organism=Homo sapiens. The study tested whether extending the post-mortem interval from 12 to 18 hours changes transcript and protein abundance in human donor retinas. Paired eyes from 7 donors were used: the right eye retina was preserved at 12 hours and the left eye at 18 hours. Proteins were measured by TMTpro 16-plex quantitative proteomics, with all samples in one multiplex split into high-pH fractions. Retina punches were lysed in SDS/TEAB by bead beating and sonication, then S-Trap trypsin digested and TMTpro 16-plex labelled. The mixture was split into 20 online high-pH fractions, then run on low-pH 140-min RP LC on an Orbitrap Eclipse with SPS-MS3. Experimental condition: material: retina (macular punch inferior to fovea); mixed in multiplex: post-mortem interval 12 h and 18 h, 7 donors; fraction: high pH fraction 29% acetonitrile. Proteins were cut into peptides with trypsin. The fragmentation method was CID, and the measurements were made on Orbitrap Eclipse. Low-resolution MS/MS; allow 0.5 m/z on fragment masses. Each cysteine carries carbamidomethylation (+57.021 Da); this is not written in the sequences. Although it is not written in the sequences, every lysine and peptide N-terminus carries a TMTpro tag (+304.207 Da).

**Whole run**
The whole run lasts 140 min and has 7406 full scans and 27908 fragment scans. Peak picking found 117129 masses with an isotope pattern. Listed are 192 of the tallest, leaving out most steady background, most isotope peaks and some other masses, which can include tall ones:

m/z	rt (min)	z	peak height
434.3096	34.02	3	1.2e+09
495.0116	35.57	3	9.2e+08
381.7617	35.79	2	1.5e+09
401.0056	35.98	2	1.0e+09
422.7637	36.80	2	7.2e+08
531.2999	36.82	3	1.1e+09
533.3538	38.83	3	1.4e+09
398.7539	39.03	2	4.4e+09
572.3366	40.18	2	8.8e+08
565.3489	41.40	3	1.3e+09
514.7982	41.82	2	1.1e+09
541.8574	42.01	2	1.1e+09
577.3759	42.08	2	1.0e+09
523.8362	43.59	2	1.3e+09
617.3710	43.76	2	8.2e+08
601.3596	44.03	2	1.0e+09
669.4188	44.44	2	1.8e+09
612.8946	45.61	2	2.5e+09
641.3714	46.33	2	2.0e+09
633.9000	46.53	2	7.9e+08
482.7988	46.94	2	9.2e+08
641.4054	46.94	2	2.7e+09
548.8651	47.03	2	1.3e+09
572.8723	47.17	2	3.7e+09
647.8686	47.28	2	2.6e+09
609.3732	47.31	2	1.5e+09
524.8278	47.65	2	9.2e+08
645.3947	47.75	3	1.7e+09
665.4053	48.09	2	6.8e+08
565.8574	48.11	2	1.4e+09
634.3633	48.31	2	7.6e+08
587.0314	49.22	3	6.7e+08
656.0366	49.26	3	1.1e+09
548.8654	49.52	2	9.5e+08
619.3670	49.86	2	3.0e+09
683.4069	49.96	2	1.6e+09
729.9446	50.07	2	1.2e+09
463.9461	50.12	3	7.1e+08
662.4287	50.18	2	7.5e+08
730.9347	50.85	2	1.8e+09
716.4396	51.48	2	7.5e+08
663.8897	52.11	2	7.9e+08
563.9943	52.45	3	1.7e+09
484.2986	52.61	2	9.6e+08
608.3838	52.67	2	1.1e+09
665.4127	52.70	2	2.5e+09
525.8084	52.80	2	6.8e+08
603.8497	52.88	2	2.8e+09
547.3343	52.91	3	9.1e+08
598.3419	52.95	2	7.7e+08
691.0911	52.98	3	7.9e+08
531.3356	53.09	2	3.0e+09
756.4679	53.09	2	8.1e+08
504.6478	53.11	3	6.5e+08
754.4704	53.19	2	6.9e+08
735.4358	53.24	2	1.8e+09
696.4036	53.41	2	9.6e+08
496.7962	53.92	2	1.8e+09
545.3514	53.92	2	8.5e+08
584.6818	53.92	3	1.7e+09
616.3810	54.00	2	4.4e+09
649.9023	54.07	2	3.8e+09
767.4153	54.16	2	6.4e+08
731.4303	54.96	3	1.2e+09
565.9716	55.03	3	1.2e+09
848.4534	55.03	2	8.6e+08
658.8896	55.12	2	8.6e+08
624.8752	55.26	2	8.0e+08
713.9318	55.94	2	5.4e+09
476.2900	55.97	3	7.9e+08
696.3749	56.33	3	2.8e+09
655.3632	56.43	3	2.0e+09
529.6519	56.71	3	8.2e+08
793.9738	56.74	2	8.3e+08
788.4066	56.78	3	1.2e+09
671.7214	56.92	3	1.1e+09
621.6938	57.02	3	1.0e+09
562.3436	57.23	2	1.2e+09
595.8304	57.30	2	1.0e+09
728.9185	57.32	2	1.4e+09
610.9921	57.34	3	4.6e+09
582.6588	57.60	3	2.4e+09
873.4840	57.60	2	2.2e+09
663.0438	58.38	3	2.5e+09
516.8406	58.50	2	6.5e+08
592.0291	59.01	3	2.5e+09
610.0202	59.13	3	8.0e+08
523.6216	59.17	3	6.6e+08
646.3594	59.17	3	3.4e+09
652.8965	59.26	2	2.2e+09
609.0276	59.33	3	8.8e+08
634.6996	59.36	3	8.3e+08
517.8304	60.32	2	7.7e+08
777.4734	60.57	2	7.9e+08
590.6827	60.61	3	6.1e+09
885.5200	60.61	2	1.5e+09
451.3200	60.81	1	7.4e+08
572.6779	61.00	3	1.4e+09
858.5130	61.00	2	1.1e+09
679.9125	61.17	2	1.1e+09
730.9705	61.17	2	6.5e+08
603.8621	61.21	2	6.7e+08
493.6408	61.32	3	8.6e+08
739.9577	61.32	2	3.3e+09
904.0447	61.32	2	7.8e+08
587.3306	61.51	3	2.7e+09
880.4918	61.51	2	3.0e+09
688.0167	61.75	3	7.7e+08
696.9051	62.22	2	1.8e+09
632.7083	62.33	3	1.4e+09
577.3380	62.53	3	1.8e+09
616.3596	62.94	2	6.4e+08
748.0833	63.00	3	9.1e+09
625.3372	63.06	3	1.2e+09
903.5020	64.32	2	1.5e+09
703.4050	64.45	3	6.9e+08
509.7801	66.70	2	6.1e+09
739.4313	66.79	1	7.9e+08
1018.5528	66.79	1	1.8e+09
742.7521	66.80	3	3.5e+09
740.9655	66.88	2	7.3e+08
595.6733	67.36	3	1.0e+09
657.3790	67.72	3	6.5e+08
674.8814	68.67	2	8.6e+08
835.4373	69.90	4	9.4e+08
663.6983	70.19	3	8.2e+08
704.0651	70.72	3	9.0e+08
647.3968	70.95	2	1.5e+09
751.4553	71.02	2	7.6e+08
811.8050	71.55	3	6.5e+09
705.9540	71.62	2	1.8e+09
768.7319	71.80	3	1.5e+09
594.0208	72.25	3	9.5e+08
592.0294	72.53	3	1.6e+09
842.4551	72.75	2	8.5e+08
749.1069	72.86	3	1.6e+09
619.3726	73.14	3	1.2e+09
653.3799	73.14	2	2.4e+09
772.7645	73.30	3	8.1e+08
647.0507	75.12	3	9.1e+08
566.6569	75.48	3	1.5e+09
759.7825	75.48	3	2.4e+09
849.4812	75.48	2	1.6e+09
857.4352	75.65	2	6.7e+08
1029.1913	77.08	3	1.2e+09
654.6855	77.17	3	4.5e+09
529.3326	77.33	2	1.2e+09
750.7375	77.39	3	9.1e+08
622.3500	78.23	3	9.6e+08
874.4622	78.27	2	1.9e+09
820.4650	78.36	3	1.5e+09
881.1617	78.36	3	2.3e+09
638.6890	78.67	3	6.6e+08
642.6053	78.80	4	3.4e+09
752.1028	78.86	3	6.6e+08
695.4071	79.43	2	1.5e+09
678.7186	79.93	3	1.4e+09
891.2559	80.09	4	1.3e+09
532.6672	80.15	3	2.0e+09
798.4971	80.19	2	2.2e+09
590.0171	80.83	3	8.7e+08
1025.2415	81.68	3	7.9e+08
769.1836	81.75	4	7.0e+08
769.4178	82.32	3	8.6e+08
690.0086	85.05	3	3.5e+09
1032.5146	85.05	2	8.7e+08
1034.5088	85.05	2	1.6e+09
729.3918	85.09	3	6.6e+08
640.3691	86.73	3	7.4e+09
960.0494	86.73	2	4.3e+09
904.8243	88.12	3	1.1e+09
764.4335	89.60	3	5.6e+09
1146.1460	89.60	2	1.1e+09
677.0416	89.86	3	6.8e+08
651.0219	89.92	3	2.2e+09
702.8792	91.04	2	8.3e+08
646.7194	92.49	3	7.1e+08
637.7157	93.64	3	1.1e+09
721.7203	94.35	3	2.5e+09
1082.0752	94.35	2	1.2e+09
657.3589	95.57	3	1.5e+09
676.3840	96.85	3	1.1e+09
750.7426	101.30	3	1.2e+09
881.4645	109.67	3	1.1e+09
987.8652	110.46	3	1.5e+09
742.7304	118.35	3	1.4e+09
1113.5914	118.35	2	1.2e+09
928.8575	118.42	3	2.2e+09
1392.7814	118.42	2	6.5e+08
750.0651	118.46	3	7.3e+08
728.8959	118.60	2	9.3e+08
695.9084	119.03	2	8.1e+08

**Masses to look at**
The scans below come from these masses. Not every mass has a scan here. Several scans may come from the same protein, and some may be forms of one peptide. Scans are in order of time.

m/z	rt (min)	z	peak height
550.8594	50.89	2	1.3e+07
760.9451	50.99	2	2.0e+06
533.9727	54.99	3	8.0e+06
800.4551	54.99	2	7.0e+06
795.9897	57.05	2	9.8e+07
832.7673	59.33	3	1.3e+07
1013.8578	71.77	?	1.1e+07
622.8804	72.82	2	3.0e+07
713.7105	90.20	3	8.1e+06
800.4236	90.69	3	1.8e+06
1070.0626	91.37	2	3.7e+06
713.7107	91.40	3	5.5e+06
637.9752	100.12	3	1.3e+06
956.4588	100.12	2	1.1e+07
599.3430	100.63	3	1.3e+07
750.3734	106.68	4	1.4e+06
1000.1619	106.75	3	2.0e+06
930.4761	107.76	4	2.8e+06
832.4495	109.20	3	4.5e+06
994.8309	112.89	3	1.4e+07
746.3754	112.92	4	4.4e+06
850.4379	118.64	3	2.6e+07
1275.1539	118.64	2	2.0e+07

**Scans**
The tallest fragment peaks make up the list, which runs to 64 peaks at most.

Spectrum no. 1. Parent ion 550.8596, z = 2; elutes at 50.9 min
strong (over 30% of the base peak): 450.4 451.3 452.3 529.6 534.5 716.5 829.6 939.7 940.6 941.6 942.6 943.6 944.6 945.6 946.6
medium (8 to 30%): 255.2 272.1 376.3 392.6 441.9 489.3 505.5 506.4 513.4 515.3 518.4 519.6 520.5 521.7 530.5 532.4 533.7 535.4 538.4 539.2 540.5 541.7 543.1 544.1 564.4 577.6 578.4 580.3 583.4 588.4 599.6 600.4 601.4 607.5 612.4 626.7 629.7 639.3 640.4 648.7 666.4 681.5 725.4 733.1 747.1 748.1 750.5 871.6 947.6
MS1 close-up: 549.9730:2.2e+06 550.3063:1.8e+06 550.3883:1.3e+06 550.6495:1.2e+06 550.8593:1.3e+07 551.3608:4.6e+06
Likeliest peptide: ALVQLPR, 90%
From: G-patch domain and KOW motifs-containing protein (GPKOW, Q92917) (or a close relative)
Annotated peaks: y2 (272.1); y4 (513.4); y5 (612.4); y6 (725.4); b1 (376.3); b2 (489.3); b3 (588.4); b4 (716.5); b5 (829.6); y2-NH3 (255.2); precursor-H2O 2+ (541.7)

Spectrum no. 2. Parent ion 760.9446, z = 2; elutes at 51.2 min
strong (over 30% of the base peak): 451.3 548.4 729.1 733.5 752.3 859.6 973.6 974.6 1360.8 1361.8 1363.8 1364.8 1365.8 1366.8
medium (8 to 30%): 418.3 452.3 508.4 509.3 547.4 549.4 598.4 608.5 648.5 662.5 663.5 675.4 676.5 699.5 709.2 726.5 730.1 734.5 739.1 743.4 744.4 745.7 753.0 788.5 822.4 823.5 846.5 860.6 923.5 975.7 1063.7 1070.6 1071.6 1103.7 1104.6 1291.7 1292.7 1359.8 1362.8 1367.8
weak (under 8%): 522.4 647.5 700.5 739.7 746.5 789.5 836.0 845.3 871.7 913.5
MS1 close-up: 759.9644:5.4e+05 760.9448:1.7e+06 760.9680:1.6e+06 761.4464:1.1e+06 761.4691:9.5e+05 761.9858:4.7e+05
Likeliest peptide: SSETLTFK, 55%; something else, 45%
From: DNA methyltransferase 1-associated protein 1 (DMAP1, Q9NPF5), if the peptide is right
Annotated peaks: y2 (598.4); y3 (699.5); y5 (913.5); b3 (608.5); b4 (709.2); b5 (822.4); b6 (923.5); b7 (1070.6); y1 or a2 (451.3); precursor-H2O 2+ (752.3); y3 M+1 (700.5)

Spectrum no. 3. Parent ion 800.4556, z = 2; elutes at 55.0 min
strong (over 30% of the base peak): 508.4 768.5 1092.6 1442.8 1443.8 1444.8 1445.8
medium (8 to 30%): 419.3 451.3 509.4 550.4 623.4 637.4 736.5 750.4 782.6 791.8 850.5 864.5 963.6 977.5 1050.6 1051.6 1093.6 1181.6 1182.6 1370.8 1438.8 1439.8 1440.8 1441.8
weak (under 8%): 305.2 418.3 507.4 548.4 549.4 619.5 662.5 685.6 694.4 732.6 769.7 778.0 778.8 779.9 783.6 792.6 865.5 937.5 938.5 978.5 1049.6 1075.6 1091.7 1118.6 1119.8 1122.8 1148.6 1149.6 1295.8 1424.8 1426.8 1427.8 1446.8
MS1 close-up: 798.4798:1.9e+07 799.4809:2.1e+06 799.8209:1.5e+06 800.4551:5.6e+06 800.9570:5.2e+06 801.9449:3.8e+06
Likeliest peptide: NMSLNIDGK, 99%
From: GTP-binding protein Di-Ras1 (DIRAS1, O95057)
Annotated peaks: y1 (451.3); y2 (508.4); y3 (623.4); y4 (736.5); y5 (850.5); y6 (963.6); y7 (1050.6); y8 (1181.6); b1 (419.3); b2 (550.4); b3 (637.4); b4 (750.4); b5 (864.5); b6 (977.5); b7 (1092.6); b8 (1149.6); b3-H2O (619.5); b4-H2O (732.6); b7-NH3 (1075.6); precursor-H2O 2+ (791.8); y2 M+1 (509.4); b5 M+1 (865.5); b6 M+1 (978.5); y7 M+1 (1051.6); b7 M+1 (1093.6); y8 M+1 (1182.6)

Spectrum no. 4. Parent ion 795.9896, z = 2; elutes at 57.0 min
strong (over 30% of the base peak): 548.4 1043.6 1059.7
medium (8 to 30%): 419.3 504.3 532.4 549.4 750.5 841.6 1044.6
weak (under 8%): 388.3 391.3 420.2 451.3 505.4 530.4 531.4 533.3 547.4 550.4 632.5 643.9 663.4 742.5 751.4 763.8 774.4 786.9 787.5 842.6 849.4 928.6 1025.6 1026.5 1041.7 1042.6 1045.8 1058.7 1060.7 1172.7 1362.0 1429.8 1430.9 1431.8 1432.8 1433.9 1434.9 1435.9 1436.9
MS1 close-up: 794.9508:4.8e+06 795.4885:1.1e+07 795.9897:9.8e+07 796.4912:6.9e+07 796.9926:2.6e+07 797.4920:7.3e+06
Likeliest peptide: LNPDVLSPK, 80%; NLPDVLSPK, 5%; something else, 15%
From: Cytochrome P450 11B2, mitochondrial (CYP11B2, P19099), if the peptide is right
Annotated peaks (top candidate): y1 (451.3); y2 (548.4); y7 (1059.7); b2 (532.4); b7 (1043.6); y2-NH3 (531.4); y7-H2O (1041.7); y7-NH3 (1042.6); b7-H2O (1025.6); b7-NH3 (1026.5); a2 (504.3); a6 (928.6); b2 M+1 (533.3); y2 M+1 (549.4); b7 M+1 (1044.6); y7 M+1 (1060.7)

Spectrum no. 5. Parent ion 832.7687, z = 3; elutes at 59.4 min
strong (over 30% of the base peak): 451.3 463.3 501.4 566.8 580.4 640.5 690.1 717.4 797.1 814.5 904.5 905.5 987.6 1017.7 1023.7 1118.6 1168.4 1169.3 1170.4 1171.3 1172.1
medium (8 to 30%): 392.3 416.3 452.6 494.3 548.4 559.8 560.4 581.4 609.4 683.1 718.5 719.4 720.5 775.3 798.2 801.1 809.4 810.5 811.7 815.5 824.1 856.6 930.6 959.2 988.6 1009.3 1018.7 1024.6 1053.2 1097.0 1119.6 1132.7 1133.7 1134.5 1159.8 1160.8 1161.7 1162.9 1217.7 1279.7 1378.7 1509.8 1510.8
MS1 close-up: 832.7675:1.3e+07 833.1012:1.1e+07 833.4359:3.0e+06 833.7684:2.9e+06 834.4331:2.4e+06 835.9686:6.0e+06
Likeliest peptide: SAPSADAPMFVMGVNHEK, 99%
From: Glyceraldehyde-3-phosphate dehydrogenase (GAPDH, P04406)
Annotated peaks: y1 (451.3); y2 (580.4); y3 (717.4); y4 2+ (416.3); y5 (930.6); y6 (987.6); y6 2+ (494.3); y7 (1118.6); y8 (1217.7); y8 2+ (609.4); y9 2+ (683.1); y11 2+ (797.1); y16 2+ (1017.7); y17 2+ (1053.2); b1 (392.3); b2 (463.3); b3 (560.4); b7 (904.5); b9 (1132.7); b9 2+ (566.8); b10 (1279.7); b10 2+ (640.5); b11 (1378.7); b11 2+ (690.1); b12 (1509.8); b16 2+ (959.2); b17 2+ (1023.7); y4-NH3 (814.5); y2 M+1 (581.4); b7 M+1 (905.5); y6 M+1 (988.6); y7 M+1 (1119.6); b9 M+1 (1133.7); b12 M+1 (1510.8)

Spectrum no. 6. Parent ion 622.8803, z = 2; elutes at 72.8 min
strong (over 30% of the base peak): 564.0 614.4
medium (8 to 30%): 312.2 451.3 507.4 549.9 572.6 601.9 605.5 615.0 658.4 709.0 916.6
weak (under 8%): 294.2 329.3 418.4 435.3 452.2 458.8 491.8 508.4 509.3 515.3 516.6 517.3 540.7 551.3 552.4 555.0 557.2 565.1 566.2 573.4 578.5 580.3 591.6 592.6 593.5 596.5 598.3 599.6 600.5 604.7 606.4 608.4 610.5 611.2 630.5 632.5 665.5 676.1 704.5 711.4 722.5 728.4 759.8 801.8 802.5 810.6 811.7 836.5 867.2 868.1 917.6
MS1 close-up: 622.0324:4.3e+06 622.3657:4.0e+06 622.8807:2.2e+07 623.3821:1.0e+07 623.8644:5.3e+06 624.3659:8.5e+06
Likeliest peptide: LVINGNPIT, 35%; something else, 65%
From: Glyceraldehyde-3-phosphate dehydrogenase (GAPDH, P04406), if the peptide is right
Annotated peaks: y7 (728.4); b1 (418.4); b2 (517.3); b3 (630.5); y3-H2O (312.2); y6-NH3 (598.3)

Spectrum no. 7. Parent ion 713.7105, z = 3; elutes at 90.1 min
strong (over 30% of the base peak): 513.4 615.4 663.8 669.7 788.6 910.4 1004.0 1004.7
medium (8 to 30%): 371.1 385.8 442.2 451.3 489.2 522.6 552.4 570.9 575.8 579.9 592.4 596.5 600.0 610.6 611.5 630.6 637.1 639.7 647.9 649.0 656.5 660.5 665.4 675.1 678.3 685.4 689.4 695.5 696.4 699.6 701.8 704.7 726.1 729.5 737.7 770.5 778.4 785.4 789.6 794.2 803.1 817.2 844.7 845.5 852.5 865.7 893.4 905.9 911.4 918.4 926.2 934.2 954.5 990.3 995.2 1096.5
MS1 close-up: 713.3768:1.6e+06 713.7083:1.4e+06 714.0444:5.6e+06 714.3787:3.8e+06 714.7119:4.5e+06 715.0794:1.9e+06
Likeliest peptide: VIISAPSADAPMFVM(ox)GVN, 60%; something else, 40%
From: Glyceraldehyde-3-phosphate dehydrogenase (GAPDH, P04406), if the peptide is right
Annotated peaks: y8 (910.4); y10 (1096.5); b3 (630.6); b5 (788.6); b9 2+ (579.9); b10 2+ (615.4); b11 2+ (663.8); b12 2+ (729.5); b13 2+ (803.1); b14 2+ (852.5); b15 2+ (926.2); b17 2+ (1004.0); b4-H2O (699.6); b5-H2O (770.5); b16 2+ or b7-H2O (954.5); b5 M+1 (789.6); y8 M+1 (911.4)

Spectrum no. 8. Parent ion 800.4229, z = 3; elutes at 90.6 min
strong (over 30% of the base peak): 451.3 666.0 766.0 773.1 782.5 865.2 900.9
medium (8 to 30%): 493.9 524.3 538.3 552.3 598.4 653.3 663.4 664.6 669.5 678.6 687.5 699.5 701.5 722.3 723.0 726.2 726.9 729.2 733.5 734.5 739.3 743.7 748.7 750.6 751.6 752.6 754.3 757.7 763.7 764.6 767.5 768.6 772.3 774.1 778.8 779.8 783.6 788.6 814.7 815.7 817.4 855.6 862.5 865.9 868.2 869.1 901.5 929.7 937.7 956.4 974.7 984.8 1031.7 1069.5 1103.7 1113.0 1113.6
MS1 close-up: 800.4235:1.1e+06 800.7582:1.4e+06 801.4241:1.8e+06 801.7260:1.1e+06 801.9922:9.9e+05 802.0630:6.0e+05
Likeliest peptide: NWQVTAVNILTTTEEGYR, 90%
From: Glutamate receptor 1 (GRIA1, P42261)
Annotated peaks: y4 (524.3); y5 (653.3); y6 (754.3); y8 (956.4); y9 (1069.5); b3 (733.5); b7 (1103.7); b9 2+ (666.0); b11 2+ (773.1); b16 2+ (1031.7); b13-H2O 2+ (865.2)

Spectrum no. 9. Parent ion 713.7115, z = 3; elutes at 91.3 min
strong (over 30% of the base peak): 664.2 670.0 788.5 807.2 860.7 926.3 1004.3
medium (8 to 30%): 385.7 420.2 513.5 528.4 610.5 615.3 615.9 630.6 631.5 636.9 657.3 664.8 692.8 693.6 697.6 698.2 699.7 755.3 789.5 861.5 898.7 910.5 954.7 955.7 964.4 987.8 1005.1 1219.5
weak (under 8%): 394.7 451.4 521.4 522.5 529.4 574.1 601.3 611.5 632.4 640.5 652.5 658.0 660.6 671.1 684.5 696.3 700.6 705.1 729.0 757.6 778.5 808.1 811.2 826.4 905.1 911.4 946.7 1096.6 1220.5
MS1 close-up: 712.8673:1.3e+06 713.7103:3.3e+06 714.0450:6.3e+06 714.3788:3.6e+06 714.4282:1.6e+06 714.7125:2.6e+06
Likeliest peptide: VIISAPSADAPM(ox)FVMGVN, 85%; something else, 15%
From: Glyceraldehyde-3-phosphate dehydrogenase (GAPDH, P04406)
Annotated peaks: y4 (420.2); y8 (910.5); y10 (1096.6); b3 (630.6); b5 (788.5); b10 2+ (615.3); b11 2+ (664.2); b13 2+ (811.2); b14 2+ (860.7); b15 2+ (926.3); b17 2+ (1004.3); y9-NH3 (964.4); b16 2+ or b7-H2O (954.7); b5 M+1 (789.5); y8 M+1 (911.4)

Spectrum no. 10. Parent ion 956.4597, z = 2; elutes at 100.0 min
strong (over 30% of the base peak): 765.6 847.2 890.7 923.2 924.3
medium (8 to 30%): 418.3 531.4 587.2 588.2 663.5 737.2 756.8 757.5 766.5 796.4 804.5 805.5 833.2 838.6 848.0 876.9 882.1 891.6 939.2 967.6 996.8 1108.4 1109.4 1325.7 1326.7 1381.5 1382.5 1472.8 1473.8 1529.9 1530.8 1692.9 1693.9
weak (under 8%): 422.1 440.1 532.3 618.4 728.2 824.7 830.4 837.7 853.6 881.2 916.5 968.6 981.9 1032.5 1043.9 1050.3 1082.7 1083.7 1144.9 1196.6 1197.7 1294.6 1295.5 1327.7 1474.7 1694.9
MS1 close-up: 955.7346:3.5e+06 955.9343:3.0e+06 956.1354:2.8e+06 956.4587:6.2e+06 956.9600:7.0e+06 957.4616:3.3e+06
Likeliest peptide: LISWYDNEFGYSN, 99%
From: Glyceraldehyde-3-phosphate dehydrogenase (GAPDH, P04406)
Annotated peaks: y4 (440.1); y5 (587.2); y7 (830.4); y9 (1108.4); y10 (1294.6); y11 (1381.5); b1 (418.3); b2 (531.4); b3 (618.4); b4 (804.5); b5 (967.6); b6 (1082.7); b7 (1196.6); b8 (1325.7); b9 (1472.8); b10 (1529.9); b11 (1692.9); y4-H2O (422.1); b2 M+1 (532.3); b4 M+1 (805.5); b5 M+1 (968.6); y10 M+1 (1295.5); b8 M+1 (1326.7); b11 M+1 (1693.9)

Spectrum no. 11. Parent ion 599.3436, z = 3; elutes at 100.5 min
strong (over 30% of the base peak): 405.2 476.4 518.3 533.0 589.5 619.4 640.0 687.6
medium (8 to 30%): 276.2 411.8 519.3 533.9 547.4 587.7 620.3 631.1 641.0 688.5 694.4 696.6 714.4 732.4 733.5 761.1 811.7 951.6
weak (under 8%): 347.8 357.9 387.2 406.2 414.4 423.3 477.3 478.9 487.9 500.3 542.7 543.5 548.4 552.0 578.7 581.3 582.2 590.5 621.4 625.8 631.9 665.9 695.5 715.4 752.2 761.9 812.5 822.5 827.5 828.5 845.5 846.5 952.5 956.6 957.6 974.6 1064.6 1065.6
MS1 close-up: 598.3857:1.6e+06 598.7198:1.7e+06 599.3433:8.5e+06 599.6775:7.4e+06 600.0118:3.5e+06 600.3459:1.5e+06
Likeliest peptide: ELFQELLTLETR, 99%
From: GTP-binding protein Di-Ras1 (DIRAS1, O95057)
Annotated peaks: y2 (276.2); y3 (405.2); y4 (518.3); y5 (619.4); y6 (732.4); y7 (845.5); y7 2+ (423.3); y8 (974.6); y8 2+ (487.9); y9 2+ (552.0); b2 (547.4); b3 (694.4); b4 (822.5); b4 2+ (411.8); b5 (951.6); b5 2+ (476.4); b6 (1064.6); b6 2+ (533.0); b7 2+ (589.5); b8 2+ (640.0); b9 2+ (696.6); b10 2+ (761.1); b11 2+ (811.7); y3-H2O (387.2); y4-H2O (500.3); y6-H2O (714.4); y7-H2O (827.5); y8-H2O (956.6); b8-H2O 2+ (631.1); b9-H2O 2+ (687.6); y4 M+1 (519.3); b2 M+1 (548.4); y5 M+1 (620.3); b3 M+1 (695.5); y6 M+1 (733.5); y7 M+1 (846.5); b5 M+1 (952.5); b6 M+1 (1065.6)

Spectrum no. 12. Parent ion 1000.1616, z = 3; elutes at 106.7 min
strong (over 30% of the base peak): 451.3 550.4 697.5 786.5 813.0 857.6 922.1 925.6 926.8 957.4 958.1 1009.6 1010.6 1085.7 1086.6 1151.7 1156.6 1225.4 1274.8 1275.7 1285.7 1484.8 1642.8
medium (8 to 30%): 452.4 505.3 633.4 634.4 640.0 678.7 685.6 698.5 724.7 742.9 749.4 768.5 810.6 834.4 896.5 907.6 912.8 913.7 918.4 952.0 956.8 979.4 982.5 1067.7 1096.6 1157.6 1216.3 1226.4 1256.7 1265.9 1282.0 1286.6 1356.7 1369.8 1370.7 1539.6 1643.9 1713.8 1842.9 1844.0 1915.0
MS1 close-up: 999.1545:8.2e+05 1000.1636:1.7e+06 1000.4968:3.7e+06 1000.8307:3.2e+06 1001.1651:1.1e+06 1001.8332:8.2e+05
Likeliest peptide: SIEDFISCLDSAAEACDIM(ox)VK, 99%
From: E3 UFM1-protein ligase 1 (UFL1, O94874)
Annotated peaks: y1 (451.3); y2 (550.4); y3 (697.5); y4 (810.6); y5 (925.6); y6 (1085.7); y7 (1156.6); y8 (1285.7); y9 (1356.7); y14 2+ (952.0); b2 (505.3); b4 (749.4); b5 (896.5); b6 (1009.6); b7 (1096.6); b8 (1256.7); b9 (1369.8); b10 (1484.8); b10 2+ (742.9); b11 2+ (786.5); b12 (1642.8); b13 (1713.8); b13 2+ (857.6); b14 (1842.9); b14 2+ (922.1); b15 2+ (957.4); b18 2+ (1151.7); b19 2+ (1225.4); b20 2+ (1274.8); y5-H2O (907.6); b12-H2O 2+ (813.0); b19-H2O 2+ (1216.3); y1 M+1 (452.4); y3 M+1 (698.5); b6 M+1 (1010.6); y6 M+1 (1086.6); y7 M+1 (1157.6); y8 M+1 (1286.6); b9 M+1 (1370.7); b12 M+1 (1643.9); b14 M+1 (1844.0)

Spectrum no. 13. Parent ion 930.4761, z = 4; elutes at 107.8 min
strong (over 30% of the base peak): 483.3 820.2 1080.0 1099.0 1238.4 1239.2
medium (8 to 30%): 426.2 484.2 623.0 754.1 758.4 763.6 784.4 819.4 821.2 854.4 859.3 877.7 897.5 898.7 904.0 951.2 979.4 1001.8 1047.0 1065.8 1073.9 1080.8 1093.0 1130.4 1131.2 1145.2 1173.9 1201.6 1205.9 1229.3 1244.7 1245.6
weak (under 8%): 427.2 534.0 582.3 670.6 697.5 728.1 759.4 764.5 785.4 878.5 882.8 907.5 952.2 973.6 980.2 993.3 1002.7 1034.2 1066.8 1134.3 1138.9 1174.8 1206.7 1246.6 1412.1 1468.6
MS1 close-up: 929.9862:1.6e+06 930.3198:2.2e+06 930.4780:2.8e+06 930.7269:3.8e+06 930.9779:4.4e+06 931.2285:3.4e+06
Likeliest peptide: ILHTLLASGEDALDFTQESEPSYISDVGPPGR, 99%
From: Nuclear pore complex protein Nup93 (NUP93, Q8N1F7)
Annotated peaks: y4 (426.2); y5 (483.3); y6 (582.3); y7 (697.5); y8 (784.4); y9 (897.5); y12 (1244.7); y12 2+ (623.0); y16 2+ (859.3); b5 (882.8); b7 2+ (534.0); b10 2+ (670.6); b11 2+ (728.1); b12 2+ (763.6); b13 2+ (820.2); b14 2+ (877.7); b15 2+ (951.2); b16 2+ (1001.8); b17 2+ (1065.8); b18 2+ (1130.4); b19 2+ (1173.9); b20 2+ (1238.4); b24 2+ (1468.6); b20-H2O 2+ (1229.3); y4 M+1 (427.2); y5 M+1 (484.2); y8 M+1 (785.4); y12 M+1 (1245.6)

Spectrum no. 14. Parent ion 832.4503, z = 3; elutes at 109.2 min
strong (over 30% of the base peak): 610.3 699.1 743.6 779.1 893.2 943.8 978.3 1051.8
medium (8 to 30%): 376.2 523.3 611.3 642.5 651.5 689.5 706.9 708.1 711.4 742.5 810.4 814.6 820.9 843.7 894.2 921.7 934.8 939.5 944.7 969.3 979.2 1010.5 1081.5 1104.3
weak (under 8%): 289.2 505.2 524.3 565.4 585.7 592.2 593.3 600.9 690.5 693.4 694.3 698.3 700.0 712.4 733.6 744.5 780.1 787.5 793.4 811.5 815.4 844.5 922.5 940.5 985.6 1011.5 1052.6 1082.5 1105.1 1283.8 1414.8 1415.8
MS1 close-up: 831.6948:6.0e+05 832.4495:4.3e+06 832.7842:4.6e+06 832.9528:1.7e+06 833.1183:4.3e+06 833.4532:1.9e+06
Likeliest peptide: VSVVPDEVATIAAEVTSFSNR, 99%
From: FAD synthase (FLAD1, Q8NFF5)
Annotated peaks: y2 (289.2); y3 (376.2); y4 (523.3); y5 (610.3); y6 (711.4); y7 (810.4); y8 (939.5); y9 (1010.5); y10 (1081.5); y14 2+ (733.6); b4 (689.5); b10 2+ (651.5); b11 (1414.8); b11 2+ (708.1); b12 2+ (743.6); b13 2+ (779.1); b14 2+ (843.7); b15 2+ (893.2); b16 2+ (943.8); b19 2+ (1104.3); y4-H2O (505.2); y5-H2O (592.2); y5-NH3 (593.3); y6-H2O (693.4); y6-NH3 (694.3); y7-NH3 (793.4); b10-H2O (1283.8); b10-H2O 2+ (642.5); b11-H2O 2+ (699.1); b16-H2O 2+ (934.8); b17-H2O 2+ (978.3); b18-H2O 2+ (1051.8); y4 M+1 (524.3); y5 M+1 (611.3); b4 M+1 (690.5); y6 M+1 (712.4); y7 M+1 (811.5); y8 M+1 (940.5); y9 M+1 (1011.5); y10 M+1 (1082.5); b11 M+1 (1415.8)

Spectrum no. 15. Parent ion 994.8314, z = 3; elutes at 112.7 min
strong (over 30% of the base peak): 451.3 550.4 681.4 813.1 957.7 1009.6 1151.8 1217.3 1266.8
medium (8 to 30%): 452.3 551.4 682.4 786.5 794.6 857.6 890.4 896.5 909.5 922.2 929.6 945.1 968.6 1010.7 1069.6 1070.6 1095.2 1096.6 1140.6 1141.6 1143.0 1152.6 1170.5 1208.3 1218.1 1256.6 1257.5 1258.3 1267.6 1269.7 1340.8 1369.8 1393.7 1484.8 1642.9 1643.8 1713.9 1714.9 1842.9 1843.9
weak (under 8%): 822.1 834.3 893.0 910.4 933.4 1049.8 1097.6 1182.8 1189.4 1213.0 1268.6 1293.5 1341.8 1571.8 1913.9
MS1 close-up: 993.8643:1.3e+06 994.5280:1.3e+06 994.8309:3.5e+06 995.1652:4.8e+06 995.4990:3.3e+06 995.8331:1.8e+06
Relative to scan 12, the neutral mass is about 15.99 Da lighter. Shared peaks include scan 12's b13, b13 2+, b14, b14 2+, b15 2+, b18 2+, y1 and y2. Moved by the same mass, divided by the ion's charge: that scan's b19 2+ to 1217.3, b20 2+ to 1266.8, y3 to 681.4, y4 to 794.6, y5 to 909.5.
Likeliest peptide: SIEDFISCLDSAAEACDIMVK, 99%
From: E3 UFM1-protein ligase 1 (UFL1, O94874)
Annotated peaks: y1 (451.3); y2 (550.4); y3 (681.4); y4 (794.6); y5 (909.5); y6 (1069.6); y7 (1140.6); y8 (1269.7); y9 (1340.8); b5 (896.5); b6 (1009.6); b7 (1096.6); b8 (1256.6); b9 (1369.8); b10 (1484.8); b11 (1571.8); b11 2+ (786.5); b12 (1642.9); b12 2+ (822.1); b13 (1713.9); b13 2+ (857.6); b14 (1842.9); b14 2+ (922.2); b15 (1913.9); b15 2+ (957.7); b17 2+ (1095.2); b18 2+ (1151.8); b19 2+ (1217.3); b20 2+ (1266.8); y10-H2O (1393.7); b12-H2O 2+ (813.1); b19-H2O 2+ (1208.3); y1 M+1 (452.3); y2 M+1 (551.4); y3 M+1 (682.4); y5 M+1 (910.4); b6 M+1 (1010.7); y6 M+1 (1070.6); b7 M+1 (1097.6); y7 M+1 (1141.6); b8 M+1 (1257.5); y9 M+1 (1341.8); b12 M+1 (1643.8); b13 M+1 (1714.9); b14 M+1 (1843.9)

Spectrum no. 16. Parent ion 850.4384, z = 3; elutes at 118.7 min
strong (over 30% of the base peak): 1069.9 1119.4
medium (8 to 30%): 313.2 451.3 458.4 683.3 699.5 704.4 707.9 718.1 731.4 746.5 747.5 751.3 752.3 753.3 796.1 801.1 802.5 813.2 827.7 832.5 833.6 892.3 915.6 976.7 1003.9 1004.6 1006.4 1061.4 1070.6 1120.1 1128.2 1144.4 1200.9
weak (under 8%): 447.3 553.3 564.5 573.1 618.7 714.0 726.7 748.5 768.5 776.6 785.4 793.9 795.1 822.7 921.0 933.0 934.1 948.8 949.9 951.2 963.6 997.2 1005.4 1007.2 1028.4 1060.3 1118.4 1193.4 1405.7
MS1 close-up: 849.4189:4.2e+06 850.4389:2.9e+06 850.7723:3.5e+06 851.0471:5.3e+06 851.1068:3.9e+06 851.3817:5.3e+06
Likeliest peptide: VDIVAINDPFIDLNYMVYM, 90%
From: Glyceraldehyde-3-phosphate dehydrogenase (GAPDH, P04406)
Annotated peaks: y2 (313.2); y11 (1405.7); b4 (731.4); b5 (802.5); b6 (915.6); b11 2+ (751.3); b15 2+ (1003.9); b16 2+ (1069.9); b17 2+ (1119.4); b18 2+ (1200.9)

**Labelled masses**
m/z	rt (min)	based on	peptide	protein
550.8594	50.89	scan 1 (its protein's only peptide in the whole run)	ALVQLPR	GPKOW (or a close relative) (rests on one peptide)
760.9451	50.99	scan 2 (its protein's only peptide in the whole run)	SSETLTFK (uncertain)	DMAP1, if the peptide is right (rests on one peptide)
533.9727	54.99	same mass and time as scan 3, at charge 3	NMSLNIDGK	DIRAS1
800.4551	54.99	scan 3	NMSLNIDGK	DIRAS1
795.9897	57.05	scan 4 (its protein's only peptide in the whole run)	LNPDVLSPK (uncertain)	CYP11B2, if the peptide is right (rests on one peptide)
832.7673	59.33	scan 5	SAPSADAPMFVMGVNHEK	GAPDH
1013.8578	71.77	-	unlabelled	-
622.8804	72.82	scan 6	LVINGNPIT (only a guess)	GAPDH, if the peptide is right
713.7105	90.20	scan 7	VIISAPSADAPMFVM(ox)GVN (uncertain)	GAPDH, if the peptide is right
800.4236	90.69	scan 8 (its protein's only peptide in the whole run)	NWQVTAVNILTTTEEGYR	GRIA1 (rests on one peptide)
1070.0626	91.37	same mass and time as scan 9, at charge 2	VIISAPSADAPM(ox)FVMGVN	GAPDH
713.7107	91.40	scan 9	VIISAPSADAPM(ox)FVMGVN	GAPDH
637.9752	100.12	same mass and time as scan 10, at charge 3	LISWYDNEFGYSN	GAPDH
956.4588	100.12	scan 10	LISWYDNEFGYSN	GAPDH
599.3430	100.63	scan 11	ELFQELLTLETR	DIRAS1
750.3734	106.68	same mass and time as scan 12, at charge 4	SIEDFISCLDSAAEACDIM(ox)VK	UFL1
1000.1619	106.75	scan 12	SIEDFISCLDSAAEACDIM(ox)VK	UFL1
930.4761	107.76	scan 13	ILHTLLASGEDALDFTQESEPSYISDVGPPGR	NUP93
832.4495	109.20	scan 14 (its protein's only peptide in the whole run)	VSVVPDEVATIAAEVTSFSNR	FLAD1 (rests on one peptide)
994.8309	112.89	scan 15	SIEDFISCLDSAAEACDIMVK	UFL1
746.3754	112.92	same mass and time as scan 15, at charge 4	SIEDFISCLDSAAEACDIMVK	UFL1
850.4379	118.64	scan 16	VDIVAINDPFIDLNYMVYM	GAPDH
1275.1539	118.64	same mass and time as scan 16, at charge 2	VDIVAINDPFIDLNYMVYM	GAPDH

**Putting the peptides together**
- Scans 3 and 11: 2 peptides of GTP-binding protein Di-Ras1 (DIRAS1, O95057). These scans cover residues 159-170 and 172-180 of its 198 residues.
- Scans 5, 9, 10 and 16: 4 peptides of Glyceraldehyde-3-phosphate dehydrogenase (GAPDH, P04406). These scans cover residues 28-46, 119-139 and 310-322 of its 335 residues. Scans 6 and 7 may belong here too.